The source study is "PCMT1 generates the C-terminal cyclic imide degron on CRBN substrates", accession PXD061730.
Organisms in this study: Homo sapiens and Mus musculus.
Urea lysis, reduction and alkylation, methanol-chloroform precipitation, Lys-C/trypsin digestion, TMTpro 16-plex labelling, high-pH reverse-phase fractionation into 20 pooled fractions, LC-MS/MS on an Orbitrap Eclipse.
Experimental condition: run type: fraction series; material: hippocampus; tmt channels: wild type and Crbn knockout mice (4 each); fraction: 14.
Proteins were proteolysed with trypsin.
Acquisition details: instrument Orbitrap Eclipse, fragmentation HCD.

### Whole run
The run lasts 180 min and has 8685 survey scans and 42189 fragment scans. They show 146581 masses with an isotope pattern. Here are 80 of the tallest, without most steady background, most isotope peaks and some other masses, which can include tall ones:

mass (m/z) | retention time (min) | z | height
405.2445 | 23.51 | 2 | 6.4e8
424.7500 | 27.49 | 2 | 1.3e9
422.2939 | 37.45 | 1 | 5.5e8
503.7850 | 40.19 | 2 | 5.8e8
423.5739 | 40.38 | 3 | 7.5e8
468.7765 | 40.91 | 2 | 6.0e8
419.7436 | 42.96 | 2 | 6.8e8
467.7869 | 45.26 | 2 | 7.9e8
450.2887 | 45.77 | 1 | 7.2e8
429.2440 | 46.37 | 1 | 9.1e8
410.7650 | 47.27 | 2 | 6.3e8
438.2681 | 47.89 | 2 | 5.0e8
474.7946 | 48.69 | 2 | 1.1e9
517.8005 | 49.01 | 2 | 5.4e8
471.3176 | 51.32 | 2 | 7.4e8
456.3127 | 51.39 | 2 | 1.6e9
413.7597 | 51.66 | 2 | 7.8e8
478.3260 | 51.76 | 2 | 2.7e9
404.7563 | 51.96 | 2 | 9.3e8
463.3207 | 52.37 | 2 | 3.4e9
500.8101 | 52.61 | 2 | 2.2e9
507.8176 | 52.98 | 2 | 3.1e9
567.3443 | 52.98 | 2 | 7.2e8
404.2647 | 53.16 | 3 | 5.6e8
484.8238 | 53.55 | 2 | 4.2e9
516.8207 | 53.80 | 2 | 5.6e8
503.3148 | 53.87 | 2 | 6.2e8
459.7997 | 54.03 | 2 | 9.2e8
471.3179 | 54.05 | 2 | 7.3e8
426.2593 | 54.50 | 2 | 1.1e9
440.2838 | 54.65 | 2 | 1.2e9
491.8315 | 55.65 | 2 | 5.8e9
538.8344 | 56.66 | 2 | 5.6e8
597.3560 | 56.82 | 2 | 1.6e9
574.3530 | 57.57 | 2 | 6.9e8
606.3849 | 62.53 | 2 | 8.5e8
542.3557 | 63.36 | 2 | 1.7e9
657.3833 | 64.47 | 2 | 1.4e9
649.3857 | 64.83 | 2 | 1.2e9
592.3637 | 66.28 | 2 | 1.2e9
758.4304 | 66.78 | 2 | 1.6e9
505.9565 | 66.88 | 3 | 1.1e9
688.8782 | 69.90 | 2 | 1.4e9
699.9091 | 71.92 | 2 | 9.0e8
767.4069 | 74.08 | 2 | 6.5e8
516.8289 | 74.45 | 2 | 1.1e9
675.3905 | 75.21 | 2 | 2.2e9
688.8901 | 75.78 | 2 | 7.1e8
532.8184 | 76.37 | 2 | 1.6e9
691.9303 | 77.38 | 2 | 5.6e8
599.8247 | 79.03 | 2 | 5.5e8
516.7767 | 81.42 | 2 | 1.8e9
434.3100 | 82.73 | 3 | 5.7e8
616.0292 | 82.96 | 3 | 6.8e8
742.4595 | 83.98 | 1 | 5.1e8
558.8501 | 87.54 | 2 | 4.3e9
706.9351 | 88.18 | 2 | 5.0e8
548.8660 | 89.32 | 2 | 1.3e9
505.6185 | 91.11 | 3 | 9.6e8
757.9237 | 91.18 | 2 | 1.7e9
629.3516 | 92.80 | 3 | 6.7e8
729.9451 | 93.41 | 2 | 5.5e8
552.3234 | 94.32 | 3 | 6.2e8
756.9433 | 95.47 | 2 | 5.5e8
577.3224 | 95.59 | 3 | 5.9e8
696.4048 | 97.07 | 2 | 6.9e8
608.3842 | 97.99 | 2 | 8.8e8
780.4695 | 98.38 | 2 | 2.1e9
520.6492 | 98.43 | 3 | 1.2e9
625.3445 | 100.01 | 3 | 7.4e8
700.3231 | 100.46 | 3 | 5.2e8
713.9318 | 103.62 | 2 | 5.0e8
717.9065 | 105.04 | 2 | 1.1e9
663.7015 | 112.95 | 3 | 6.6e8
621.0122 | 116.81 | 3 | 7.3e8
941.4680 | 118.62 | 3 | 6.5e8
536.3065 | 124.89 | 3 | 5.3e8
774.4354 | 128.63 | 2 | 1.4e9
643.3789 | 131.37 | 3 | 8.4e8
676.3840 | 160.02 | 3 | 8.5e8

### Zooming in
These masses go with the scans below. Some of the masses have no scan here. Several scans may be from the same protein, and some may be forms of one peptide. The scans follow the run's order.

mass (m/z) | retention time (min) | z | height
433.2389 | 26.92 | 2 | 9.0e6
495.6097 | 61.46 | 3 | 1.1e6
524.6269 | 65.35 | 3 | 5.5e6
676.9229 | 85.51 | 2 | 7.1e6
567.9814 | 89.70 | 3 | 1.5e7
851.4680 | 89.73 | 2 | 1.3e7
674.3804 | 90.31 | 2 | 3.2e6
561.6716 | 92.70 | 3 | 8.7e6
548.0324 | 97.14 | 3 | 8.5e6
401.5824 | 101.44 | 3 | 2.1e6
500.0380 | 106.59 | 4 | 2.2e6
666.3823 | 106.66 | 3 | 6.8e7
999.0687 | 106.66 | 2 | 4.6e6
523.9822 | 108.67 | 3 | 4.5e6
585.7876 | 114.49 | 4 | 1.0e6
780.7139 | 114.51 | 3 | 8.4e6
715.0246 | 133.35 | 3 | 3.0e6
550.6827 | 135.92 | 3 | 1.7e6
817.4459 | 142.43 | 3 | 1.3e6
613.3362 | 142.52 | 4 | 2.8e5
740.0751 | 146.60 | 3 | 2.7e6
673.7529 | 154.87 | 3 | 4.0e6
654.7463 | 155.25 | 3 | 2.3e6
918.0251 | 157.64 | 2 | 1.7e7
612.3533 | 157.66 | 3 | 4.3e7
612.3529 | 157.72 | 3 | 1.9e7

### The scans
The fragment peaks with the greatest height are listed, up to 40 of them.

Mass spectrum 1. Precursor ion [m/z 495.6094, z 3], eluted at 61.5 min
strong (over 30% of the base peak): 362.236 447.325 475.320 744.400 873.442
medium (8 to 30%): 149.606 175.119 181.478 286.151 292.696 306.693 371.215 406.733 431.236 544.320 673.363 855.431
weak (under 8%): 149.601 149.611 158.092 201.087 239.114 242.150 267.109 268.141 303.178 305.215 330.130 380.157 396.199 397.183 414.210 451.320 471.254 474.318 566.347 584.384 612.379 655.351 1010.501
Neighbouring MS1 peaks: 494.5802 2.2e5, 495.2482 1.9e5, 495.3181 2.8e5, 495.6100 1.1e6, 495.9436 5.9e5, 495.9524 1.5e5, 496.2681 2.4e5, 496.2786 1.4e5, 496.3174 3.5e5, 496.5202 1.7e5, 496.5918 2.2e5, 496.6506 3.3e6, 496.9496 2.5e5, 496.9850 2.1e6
Top candidate: [TMTpro]-GLHEAELQQR
Confidence: 99%
Source protein: Centrosomal protein of 131 kDa (Cep131, Q62036)
Fragment annotation:
y1-NH3	158.092
y1	175.119
int. EA	201.087
int. HE-CO	239.114
int. LQ	242.150
int. HE	267.109
y2-NH3	286.151
y2	303.178
cleaved tag	305.215
b3++	306.693
int. EAE	330.130
b1	362.236
b4++	371.215
b5++	406.733
y3-NH3	414.210
y3	431.236
a2	447.325
b6++	471.254
b2	475.320
y4	544.320
a3	584.384
b3	612.379
y5-H2O	655.351
y5	673.363
y6	744.400
y7-H2O	855.431
y7	873.442
y8	1010.501

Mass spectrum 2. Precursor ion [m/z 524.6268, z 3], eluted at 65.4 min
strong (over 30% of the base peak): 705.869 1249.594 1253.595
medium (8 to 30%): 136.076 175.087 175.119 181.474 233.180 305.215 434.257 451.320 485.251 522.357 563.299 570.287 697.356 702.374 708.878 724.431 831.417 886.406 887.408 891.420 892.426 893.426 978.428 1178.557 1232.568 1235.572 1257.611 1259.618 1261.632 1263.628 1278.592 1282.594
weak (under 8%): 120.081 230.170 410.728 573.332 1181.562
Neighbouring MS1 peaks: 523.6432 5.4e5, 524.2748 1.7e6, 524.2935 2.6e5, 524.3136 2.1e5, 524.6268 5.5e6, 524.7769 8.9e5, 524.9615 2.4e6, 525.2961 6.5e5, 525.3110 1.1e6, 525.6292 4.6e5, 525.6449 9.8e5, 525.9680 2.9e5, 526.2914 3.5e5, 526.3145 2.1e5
Top candidate: [TMTpro]-EREEW[Oxidation]AK[TMTpro]
Confidence: 40%
Source protein: Cytochrome b-c1 complex subunit 7 (Uqcrb, Q9D855), if the peptide is right
Fragment annotation:
cleaved tag	305.215
b1	434.257
y1	451.320
y2	522.357
b2-NH3	573.332
b3-NH3	702.374
y3	724.431
b4-NH3	831.417

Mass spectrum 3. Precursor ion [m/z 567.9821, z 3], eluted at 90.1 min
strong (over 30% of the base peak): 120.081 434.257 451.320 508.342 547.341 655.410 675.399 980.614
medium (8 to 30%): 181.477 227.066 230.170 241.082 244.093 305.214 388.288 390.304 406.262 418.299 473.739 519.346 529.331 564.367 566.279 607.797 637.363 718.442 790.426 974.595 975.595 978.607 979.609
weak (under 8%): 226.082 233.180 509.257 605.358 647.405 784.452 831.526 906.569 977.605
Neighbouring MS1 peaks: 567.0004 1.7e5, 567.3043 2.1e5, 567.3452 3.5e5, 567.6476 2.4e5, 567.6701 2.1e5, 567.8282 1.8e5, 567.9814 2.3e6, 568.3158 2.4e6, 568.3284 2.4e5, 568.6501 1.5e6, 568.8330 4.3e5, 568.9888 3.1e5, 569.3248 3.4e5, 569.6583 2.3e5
Top candidate: [TMTpro]-ELQDQEFGK[TMTpro]
Confidence: 99%
Source protein: 182 kDa tankyrase-1-binding protein (Tnks1bp1, P58871)
Fragment annotation:
immonium F	120.081
int. QD	244.093
cleaved tag	305.214
a1	406.262
b1	434.257
y1	451.320
y2	508.342
a2	519.346
b2-H2O	529.331
b2	547.341
a3	647.405
y3	655.410
b3	675.399
y4	784.452
b4	790.426

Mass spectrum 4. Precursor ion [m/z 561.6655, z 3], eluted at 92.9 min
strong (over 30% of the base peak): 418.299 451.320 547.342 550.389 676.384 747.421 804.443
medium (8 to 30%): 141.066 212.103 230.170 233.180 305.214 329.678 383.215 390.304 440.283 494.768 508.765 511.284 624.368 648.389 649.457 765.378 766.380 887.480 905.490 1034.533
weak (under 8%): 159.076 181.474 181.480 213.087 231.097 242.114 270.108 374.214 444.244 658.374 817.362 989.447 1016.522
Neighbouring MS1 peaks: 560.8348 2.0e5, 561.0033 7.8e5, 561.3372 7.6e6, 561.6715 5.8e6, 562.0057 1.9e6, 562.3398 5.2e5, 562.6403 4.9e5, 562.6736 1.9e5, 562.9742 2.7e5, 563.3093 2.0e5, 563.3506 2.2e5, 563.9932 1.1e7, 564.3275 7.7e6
Top candidate: [TMTpro]-IQ[Deamidated]EAGTEVVK[TMTpro]
Confidence: 99%
Source protein: Malate dehydrogenase, mitochondrial (Mdh2, P08249)
Fragment annotation:
int. GT-H2O	141.066
int. GT	159.076
int. TE-H2O	213.087
int. TE	231.097
cleaved tag	305.214
a1	390.304
b1	418.299
y1	451.320
b2	547.342
y2	550.389
a3	648.389
y3	649.457
b3-H2O	658.374
b3	676.384
b4	747.421
b5	804.443
b6-H2O	887.480
b6	905.490
b7-H2O	1016.522
b7	1034.533

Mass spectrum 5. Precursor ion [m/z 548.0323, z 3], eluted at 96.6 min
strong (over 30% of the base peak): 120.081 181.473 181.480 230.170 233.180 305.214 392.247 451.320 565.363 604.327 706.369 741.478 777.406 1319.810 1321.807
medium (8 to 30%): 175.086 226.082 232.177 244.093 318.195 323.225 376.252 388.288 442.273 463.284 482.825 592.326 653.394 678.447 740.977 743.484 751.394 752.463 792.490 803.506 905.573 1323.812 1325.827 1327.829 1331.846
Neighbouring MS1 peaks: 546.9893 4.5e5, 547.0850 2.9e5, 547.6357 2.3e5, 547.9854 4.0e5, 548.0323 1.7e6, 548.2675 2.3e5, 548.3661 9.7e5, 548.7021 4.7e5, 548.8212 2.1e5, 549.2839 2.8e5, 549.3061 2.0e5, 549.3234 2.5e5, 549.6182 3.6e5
Top candidate: [TMTpro]-K[TMTpro]LNIGGK[TMTpro]
Confidence: 99%
Source protein: Ras-related protein Rab-21 (Rab21, P35282)
Fragment annotation:
cleaved tag	305.214
y1	451.320
b3++	482.825
y3	565.363
y4	678.447
y5	792.490
y6	905.573

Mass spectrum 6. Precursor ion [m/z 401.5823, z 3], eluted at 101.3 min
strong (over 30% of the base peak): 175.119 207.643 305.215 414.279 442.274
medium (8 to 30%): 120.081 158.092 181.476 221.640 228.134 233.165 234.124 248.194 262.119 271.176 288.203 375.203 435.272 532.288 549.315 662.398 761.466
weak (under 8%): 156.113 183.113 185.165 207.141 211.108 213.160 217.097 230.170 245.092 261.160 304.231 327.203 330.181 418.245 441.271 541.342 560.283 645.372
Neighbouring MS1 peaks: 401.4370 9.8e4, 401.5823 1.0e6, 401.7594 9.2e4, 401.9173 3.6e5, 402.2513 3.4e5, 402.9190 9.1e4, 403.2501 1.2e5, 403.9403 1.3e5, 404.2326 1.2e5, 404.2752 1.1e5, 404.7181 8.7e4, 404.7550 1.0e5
Top candidate: [TMTpro]-HVLNFLR
Confidence: 99%
Source protein: BTB/POZ domain-containing protein KCTD4 (Kctd4, Q9D7X1)
Fragment annotation:
immonium F	120.081
y1-NH3	158.092
y1	175.119
int. VL-CO	185.165
int. VL	213.160
b1++	221.640
int. LN	228.134
int. FL-CO	233.165
int. NF-CO	234.124
int. FL	261.160
int. NF	262.119
b2++	271.176
y2	288.203
cleaved tag	305.215
int. VLN	327.203
int. LNF	375.203
a1	414.279
y3-NH3	418.245
y3	435.272
b1	442.274
y4-NH3	532.288
b2	541.342
y4	549.315
y5-NH3	645.372
y5	662.398
y6	761.466

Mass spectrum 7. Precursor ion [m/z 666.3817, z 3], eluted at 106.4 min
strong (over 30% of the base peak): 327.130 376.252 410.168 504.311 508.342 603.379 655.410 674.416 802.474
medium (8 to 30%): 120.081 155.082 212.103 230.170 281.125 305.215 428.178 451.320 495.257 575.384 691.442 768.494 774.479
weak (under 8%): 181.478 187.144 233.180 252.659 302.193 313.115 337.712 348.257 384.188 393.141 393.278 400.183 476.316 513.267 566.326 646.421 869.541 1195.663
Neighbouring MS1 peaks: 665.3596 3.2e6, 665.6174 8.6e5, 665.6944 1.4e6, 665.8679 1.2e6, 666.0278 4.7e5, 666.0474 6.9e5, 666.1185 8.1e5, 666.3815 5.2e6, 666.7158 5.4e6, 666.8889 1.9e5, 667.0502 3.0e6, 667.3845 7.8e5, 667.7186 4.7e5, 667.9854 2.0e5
Top candidate: [TMTpro]-AQVAQPGGDTIFGK[TMTpro]
Confidence: 99%
Source protein: Adenosine 5'-monophosphoramidase HINT1 (Hint1, P70349)
Fragment annotation:
immonium F	120.081
int. PG	155.082
int. PGG	212.103
cleaved tag	305.215
int. PGGD	327.130
a1	348.257
b1	376.252
int. PGGDT	428.178
y1	451.320
a2	476.316
b2	504.311
y2	508.342
a3	575.384
b3	603.379
a4	646.421
y3	655.410
b4	674.416
y4	768.494
a5	774.479
b5	802.474
y5	869.541
y9	1195.663

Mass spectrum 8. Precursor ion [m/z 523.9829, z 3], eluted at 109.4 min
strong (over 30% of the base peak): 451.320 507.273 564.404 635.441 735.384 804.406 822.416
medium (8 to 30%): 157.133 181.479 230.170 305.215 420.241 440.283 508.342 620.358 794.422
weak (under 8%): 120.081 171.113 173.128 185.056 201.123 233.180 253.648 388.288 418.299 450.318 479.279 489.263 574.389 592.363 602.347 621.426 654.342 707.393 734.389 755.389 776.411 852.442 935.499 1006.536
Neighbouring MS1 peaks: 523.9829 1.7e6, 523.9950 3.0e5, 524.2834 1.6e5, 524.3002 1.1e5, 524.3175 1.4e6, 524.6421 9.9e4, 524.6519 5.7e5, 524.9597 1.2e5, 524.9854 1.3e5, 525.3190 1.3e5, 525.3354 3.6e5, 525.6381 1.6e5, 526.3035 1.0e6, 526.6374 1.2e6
Top candidate: [TMTpro]-M[Oxidation]LPC[Carbamidomethyl]LAIK[TMTpro]
Confidence: 50%
Source protein: Olfactory receptor Olfr479 (Or10ab4, Q7TRV1), if the peptide is right
Fragment annotation:
cleaved tag	305.215
y1	451.320
y2	564.404
y3	635.441
a4	794.422
b4-H2O	804.406
b4	822.416
b5	935.499
b6	1006.536

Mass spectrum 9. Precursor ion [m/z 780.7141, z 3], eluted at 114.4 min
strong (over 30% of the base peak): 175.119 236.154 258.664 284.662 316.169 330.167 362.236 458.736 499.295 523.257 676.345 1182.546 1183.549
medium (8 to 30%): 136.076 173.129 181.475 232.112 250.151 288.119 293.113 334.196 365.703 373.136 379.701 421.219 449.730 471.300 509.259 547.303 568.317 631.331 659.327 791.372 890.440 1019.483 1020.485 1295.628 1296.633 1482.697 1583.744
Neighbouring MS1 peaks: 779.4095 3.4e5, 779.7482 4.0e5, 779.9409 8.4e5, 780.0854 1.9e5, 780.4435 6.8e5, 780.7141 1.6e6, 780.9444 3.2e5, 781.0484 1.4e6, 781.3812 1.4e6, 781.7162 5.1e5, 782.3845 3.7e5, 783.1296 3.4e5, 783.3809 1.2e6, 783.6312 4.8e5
Top candidate: [TMTpro]-GHC[Carbamidomethyl]VTGEIYEVDEQMLR
Confidence: 99%
Source protein: Gamma-glutamylaminecyclotransferase (Ggact, Q923B0)
Fragment annotation:
immonium Y	136.076
y1	175.119
b2++	250.151
int. TGE	288.119
int. YE	293.113
b3++	330.167
b1	362.236
int. DEQ	373.136
b4++	379.701
b5-H2O++	421.219
b6-H2O++	449.730
b6++	458.736
a2	471.300
b2	499.295
b7++	523.257
y4	547.303
a3	631.331
b3	659.327
y5	676.345
y6	791.372
y7	890.440
y8	1019.483
y8 isotope	1020.485
y9	1182.546
y9 isotope	1183.549
y10	1295.628
y10 isotope	1296.633

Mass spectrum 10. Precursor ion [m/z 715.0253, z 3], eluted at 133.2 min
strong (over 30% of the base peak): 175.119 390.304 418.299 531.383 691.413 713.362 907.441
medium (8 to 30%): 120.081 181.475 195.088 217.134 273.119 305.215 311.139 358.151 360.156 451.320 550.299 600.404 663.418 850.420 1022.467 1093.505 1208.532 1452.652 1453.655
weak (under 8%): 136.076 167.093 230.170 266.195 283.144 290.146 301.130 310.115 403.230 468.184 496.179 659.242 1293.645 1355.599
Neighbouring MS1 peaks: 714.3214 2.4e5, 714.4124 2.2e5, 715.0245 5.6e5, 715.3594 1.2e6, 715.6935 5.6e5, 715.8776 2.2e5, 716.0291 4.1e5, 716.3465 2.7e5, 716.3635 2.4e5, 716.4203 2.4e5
Top candidate: [TMTpro]-ILC[Carbamidomethyl]PFDADGHYFIDR
Confidence: 99%
Source protein: BTB/POZ domain-containing protein KCTD4 (Kctd4, Q9D7X1)
Fragment annotation:
immonium F	120.081
immonium Y	136.076
int. GH-CO	167.093
y1	175.119
int. GH	195.088
y2-NH3	273.119
int. YF-CO	283.144
y2	290.146
int. HY	301.130
cleaved tag	305.215
int. DGH	310.115
int. YF	311.139
int. GHY	358.151
int. PFD	360.156
a1	390.304
y3	403.230
b1	418.299
b2	531.383
y4	550.299
a3	663.418
b3	691.413
y5	713.362
y6	850.420
y7	907.441
y8	1022.467
y9	1093.505
y10	1208.532
b9	1293.645
y11	1355.599
y12	1452.652
y12 isotope	1453.655

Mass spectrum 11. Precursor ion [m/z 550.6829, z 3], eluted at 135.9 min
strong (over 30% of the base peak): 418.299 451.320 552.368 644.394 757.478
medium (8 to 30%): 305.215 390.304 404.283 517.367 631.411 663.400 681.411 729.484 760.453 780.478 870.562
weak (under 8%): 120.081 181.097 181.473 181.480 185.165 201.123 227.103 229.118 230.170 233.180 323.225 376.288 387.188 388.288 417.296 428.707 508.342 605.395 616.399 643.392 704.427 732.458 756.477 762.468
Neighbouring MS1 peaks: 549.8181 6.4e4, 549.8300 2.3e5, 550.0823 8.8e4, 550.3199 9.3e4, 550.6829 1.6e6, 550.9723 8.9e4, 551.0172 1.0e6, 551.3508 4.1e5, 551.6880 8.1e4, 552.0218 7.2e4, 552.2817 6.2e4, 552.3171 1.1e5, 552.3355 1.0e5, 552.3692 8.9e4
Top candidate: [TMTpro]-LPEILVETK[TMTpro]
Confidence: 99%
Source protein: Probable D-lactate dehydrogenase, mitochondrial (Ldhd, Q7TNG8)
Fragment annotation:
int. VE-CO	201.123
int. PE	227.103
int. VE	229.118
cleaved tag	305.215
a1	390.304
b1	418.299
y1	451.320
y2	552.368
a3	616.399
b3	644.394
y3-H2O	663.400
y3	681.411
a4	729.484
b4	757.478
y4-H2O	762.468
y4	780.478
b5	870.562

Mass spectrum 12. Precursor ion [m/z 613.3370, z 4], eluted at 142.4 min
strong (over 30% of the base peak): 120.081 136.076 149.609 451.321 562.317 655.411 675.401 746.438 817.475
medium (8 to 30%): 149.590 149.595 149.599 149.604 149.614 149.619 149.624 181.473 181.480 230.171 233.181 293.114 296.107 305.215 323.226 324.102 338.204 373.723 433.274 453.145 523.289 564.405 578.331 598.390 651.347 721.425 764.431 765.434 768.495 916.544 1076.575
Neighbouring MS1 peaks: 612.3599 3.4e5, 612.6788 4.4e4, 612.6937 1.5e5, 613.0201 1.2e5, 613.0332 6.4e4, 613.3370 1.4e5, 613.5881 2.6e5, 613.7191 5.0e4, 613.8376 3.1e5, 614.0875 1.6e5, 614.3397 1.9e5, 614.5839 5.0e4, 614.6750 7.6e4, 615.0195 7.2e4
Top candidate: [TMTpro]-QELAAVC[Carbamidomethyl]YETNVLGFK[TMTpro]
Confidence: 99%
Source protein: Tubby protein (Tub, P50586)
Fragment annotation:
immonium F	120.081
immonium Y	136.076
int. YE	293.114
int. C[Carbamidomethyl]Y-CO	296.107
cleaved tag	305.215
int. C[Carbamidomethyl]Y	324.102
b1	433.274
y1	451.321
int. C[Carbamidomethyl]YE	453.145
b2	562.317
y2	598.390
y3	655.411
b3	675.401
b4	746.438
y4	768.495
b5	817.475
b6	916.544
b7	1076.575

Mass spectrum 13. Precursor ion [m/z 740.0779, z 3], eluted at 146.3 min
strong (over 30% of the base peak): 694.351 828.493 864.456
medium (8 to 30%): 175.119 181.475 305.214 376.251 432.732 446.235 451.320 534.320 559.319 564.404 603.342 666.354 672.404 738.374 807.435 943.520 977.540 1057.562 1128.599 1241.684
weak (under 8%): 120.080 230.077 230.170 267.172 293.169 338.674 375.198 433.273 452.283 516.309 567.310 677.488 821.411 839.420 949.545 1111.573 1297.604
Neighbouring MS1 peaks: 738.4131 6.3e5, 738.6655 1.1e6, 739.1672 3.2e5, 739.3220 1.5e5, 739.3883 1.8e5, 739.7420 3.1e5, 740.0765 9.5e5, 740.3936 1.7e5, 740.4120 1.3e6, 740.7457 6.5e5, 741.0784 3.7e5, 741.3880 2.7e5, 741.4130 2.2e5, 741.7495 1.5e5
Top candidate: [TMTpro]-AGTC[Carbamidomethyl]LGILANDGVLLAAER
Confidence: 99%
Source protein: Proteasome subunit alpha type-4 (Psma4, Q9R1P0)
Fragment annotation:
y1	175.119
int. ND	230.077
cleaved tag	305.214
y3	375.198
b1	376.251
b2	433.273
y4	446.235
b3-H2O	516.309
b3	534.320
y5	559.319
a4	666.354
y6	672.404
b4	694.351
b5	807.435
y8	828.493
b6	864.456
y9	943.520
a7	949.545
b7	977.540
y10	1057.562
y11-NH3	1111.573
y11	1128.599
y12	1241.684

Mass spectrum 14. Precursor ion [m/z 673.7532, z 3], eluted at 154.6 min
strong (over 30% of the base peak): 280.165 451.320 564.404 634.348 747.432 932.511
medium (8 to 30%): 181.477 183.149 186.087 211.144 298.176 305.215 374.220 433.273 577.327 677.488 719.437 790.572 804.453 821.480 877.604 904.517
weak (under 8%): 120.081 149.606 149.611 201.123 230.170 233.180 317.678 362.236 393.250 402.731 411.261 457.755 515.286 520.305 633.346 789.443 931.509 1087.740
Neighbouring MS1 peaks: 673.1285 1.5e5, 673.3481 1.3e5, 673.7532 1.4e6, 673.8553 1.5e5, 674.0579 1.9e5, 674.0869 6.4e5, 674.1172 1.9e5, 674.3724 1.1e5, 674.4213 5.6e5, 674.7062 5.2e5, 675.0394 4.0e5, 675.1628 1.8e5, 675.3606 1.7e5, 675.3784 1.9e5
Top candidate: [TMTpro]-GASGGIGQPLSLLLK[TMTpro]
Confidence: 99%
Source protein: Malate dehydrogenase, mitochondrial (Mdh2, P08249)
Fragment annotation:
int. PL-CO	183.149
int. GQ	186.087
int. LS	201.123
int. PL	211.144
int. PLS-H2O	280.165
int. PLS	298.176
cleaved tag	305.215
b1	362.236
int. PLSL	411.261
b2	433.273
y1	451.320
b3	520.305
y2	564.404
b4	577.327
b5	634.348
y3	677.488
a6	719.437
b6	747.432
y4	790.572
b7	804.453
y5	877.604
a8	904.517
b8	932.511
y7	1087.740

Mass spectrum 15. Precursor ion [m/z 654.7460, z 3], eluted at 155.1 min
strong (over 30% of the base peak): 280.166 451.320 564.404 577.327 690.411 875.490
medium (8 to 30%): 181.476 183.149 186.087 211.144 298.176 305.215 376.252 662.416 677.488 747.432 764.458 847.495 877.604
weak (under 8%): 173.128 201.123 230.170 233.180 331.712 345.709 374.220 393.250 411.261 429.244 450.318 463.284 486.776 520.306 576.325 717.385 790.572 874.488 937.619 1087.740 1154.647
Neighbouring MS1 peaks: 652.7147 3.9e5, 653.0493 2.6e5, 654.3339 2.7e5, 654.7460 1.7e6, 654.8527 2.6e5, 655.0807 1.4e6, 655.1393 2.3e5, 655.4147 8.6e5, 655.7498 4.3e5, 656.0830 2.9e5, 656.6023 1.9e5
Relative to scan 14, the neutral mass is about 57.02 Da lighter. Recurring here: that scan's y1, y2, y3, y4, y5 and y7. Moved by the same mass: scan 14's b2 to 376.252 (b1 here), b3 to 463.284 (b2 here), b4 to 520.306 (b3 here), b5 to 577.327 (b4 here), b6 to 690.411 (b5 here).
Top candidate: [TMTpro]-ASGGIGQPLSLLLK[TMTpro]
Confidence: 99%
Source protein: Malate dehydrogenase, mitochondrial (Mdh2, P08249)
Fragment annotation:
int. LS-CO	173.128
int. PL-CO	183.149
int. GQ	186.087
int. LS	201.123
int. PL	211.144
int. PLS-H2O	280.166
int. PLS	298.176
cleaved tag	305.215
b1	376.252
int. PLSL	411.261
y1	451.320
b2	463.284
b3	520.306
y2	564.404
b4	577.327
a5	662.416
y3	677.488
b5	690.411
b6	747.432
y4	790.572
a7	847.495
b7	875.490
y5	877.604
y7	1087.740
b10-H2O	1154.647

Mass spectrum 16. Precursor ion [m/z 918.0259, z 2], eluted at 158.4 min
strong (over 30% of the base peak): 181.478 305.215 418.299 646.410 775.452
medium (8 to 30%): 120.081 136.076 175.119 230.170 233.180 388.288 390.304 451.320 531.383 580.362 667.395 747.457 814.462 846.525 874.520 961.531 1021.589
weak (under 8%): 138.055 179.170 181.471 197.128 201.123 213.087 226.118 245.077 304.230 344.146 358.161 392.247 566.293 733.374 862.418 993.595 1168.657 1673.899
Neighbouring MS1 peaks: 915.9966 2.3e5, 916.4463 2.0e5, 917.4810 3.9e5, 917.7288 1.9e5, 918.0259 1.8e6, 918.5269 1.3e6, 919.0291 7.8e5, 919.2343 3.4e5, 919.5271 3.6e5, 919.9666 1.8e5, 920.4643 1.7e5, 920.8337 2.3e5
Top candidate: [TMTpro]-LLDEVFFSEK[TMTpro]
Confidence: 99%
Source protein: Proteasome subunit alpha type-4 (Psma4, Q9R1P0)
Fragment annotation:
immonium F	120.081
int. DE	245.077
cleaved tag	305.215
int. DEV	344.146
int. LDE	358.161
a1	390.304
b1	418.299
y1	451.320
b2	531.383
y2	580.362
b3	646.410
y3	667.395
a4	747.457
b4	775.452
y4	814.462
a5	846.525
b5	874.520
y5	961.531
a6	993.595
b6	1021.589
b7	1168.657

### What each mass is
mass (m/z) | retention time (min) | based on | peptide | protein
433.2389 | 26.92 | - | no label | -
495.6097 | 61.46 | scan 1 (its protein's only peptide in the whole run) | [TMTpro]-GLHEAELQQR | Cep131 (rests on one peptide)
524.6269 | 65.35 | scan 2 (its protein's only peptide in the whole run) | [TMTpro]-EREEW[Oxidation]AK[TMTpro] (only a guess) | Uqcrb, if the peptide is right (rests on one peptide)
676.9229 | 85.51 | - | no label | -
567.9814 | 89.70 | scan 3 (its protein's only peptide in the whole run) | [TMTpro]-ELQDQEFGK[TMTpro] | Tnks1bp1 (rests on one peptide)
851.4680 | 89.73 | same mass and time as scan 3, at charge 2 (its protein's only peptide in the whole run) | [TMTpro]-ELQDQEFGK[TMTpro] | Tnks1bp1 (rests on one peptide)
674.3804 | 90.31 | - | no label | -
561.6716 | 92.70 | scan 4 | [TMTpro]-IQ[Deamidated]EAGTEVVK[TMTpro] | Mdh2
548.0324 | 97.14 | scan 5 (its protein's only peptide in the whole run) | [TMTpro]-K[TMTpro]LNIGGK[TMTpro] | Rab21 (rests on one peptide)
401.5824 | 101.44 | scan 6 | [TMTpro]-HVLNFLR | Kctd4
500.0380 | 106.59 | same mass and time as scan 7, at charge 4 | [TMTpro]-AQVAQPGGDTIFGK[TMTpro] | Hint1
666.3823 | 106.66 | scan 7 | [TMTpro]-AQVAQPGGDTIFGK[TMTpro] | Hint1
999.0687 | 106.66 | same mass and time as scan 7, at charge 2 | [TMTpro]-AQVAQPGGDTIFGK[TMTpro] | Hint1
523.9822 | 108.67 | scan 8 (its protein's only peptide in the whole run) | [TMTpro]-M[Oxidation]LPC[Carbamidomethyl]LAIK[TMTpro] (uncertain) | Or10ab4, if the peptide is right (rests on one peptide)
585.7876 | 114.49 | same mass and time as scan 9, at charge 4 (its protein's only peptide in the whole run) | [TMTpro]-GHC[Carbamidomethyl]VTGEIYEVDEQMLR | Ggact (rests on one peptide)
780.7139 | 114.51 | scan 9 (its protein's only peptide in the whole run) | [TMTpro]-GHC[Carbamidomethyl]VTGEIYEVDEQMLR | Ggact (rests on one peptide)
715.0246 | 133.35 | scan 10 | [TMTpro]-ILC[Carbamidomethyl]PFDADGHYFIDR | Kctd4
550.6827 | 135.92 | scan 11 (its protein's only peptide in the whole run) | [TMTpro]-LPEILVETK[TMTpro] | Ldhd (rests on one peptide)
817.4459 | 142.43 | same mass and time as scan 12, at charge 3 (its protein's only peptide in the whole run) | [TMTpro]-QELAAVC[Carbamidomethyl]YETNVLGFK[TMTpro] | Tub (rests on one peptide)
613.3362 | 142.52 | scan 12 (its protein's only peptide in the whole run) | [TMTpro]-QELAAVC[Carbamidomethyl]YETNVLGFK[TMTpro] | Tub (rests on one peptide)
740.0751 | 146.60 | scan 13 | [TMTpro]-AGTC[Carbamidomethyl]LGILANDGVLLAAER | Psma4
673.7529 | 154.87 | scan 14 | [TMTpro]-GASGGIGQPLSLLLK[TMTpro] | Mdh2
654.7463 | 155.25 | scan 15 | [TMTpro]-ASGGIGQPLSLLLK[TMTpro] | Mdh2
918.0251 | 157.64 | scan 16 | [TMTpro]-LLDEVFFSEK[TMTpro] | Psma4
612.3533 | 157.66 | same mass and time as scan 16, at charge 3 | [TMTpro]-LLDEVFFSEK[TMTpro] | Psma4
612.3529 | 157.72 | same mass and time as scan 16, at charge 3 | [TMTpro]-LLDEVFFSEK[TMTpro] | Psma4

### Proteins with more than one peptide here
- Scans 4, 14 and 15: 3 peptides of Malate dehydrogenase, mitochondrial (Mdh2, P08249). These scans cover residues 31-45 and 230-239 of its 338 residues.
- Scans 6 and 10: 2 peptides of BTB/POZ domain-containing protein KCTD4 (Kctd4, Q9D7X1). These scans cover residues 67-81 and 88-94 of its 259 residues.
- Scans 13 and 16: 2 peptides of Proteasome subunit alpha type-4 (Psma4, Q9R1P0). These scans cover residues 31-49 and 55-64 of its 261 residues.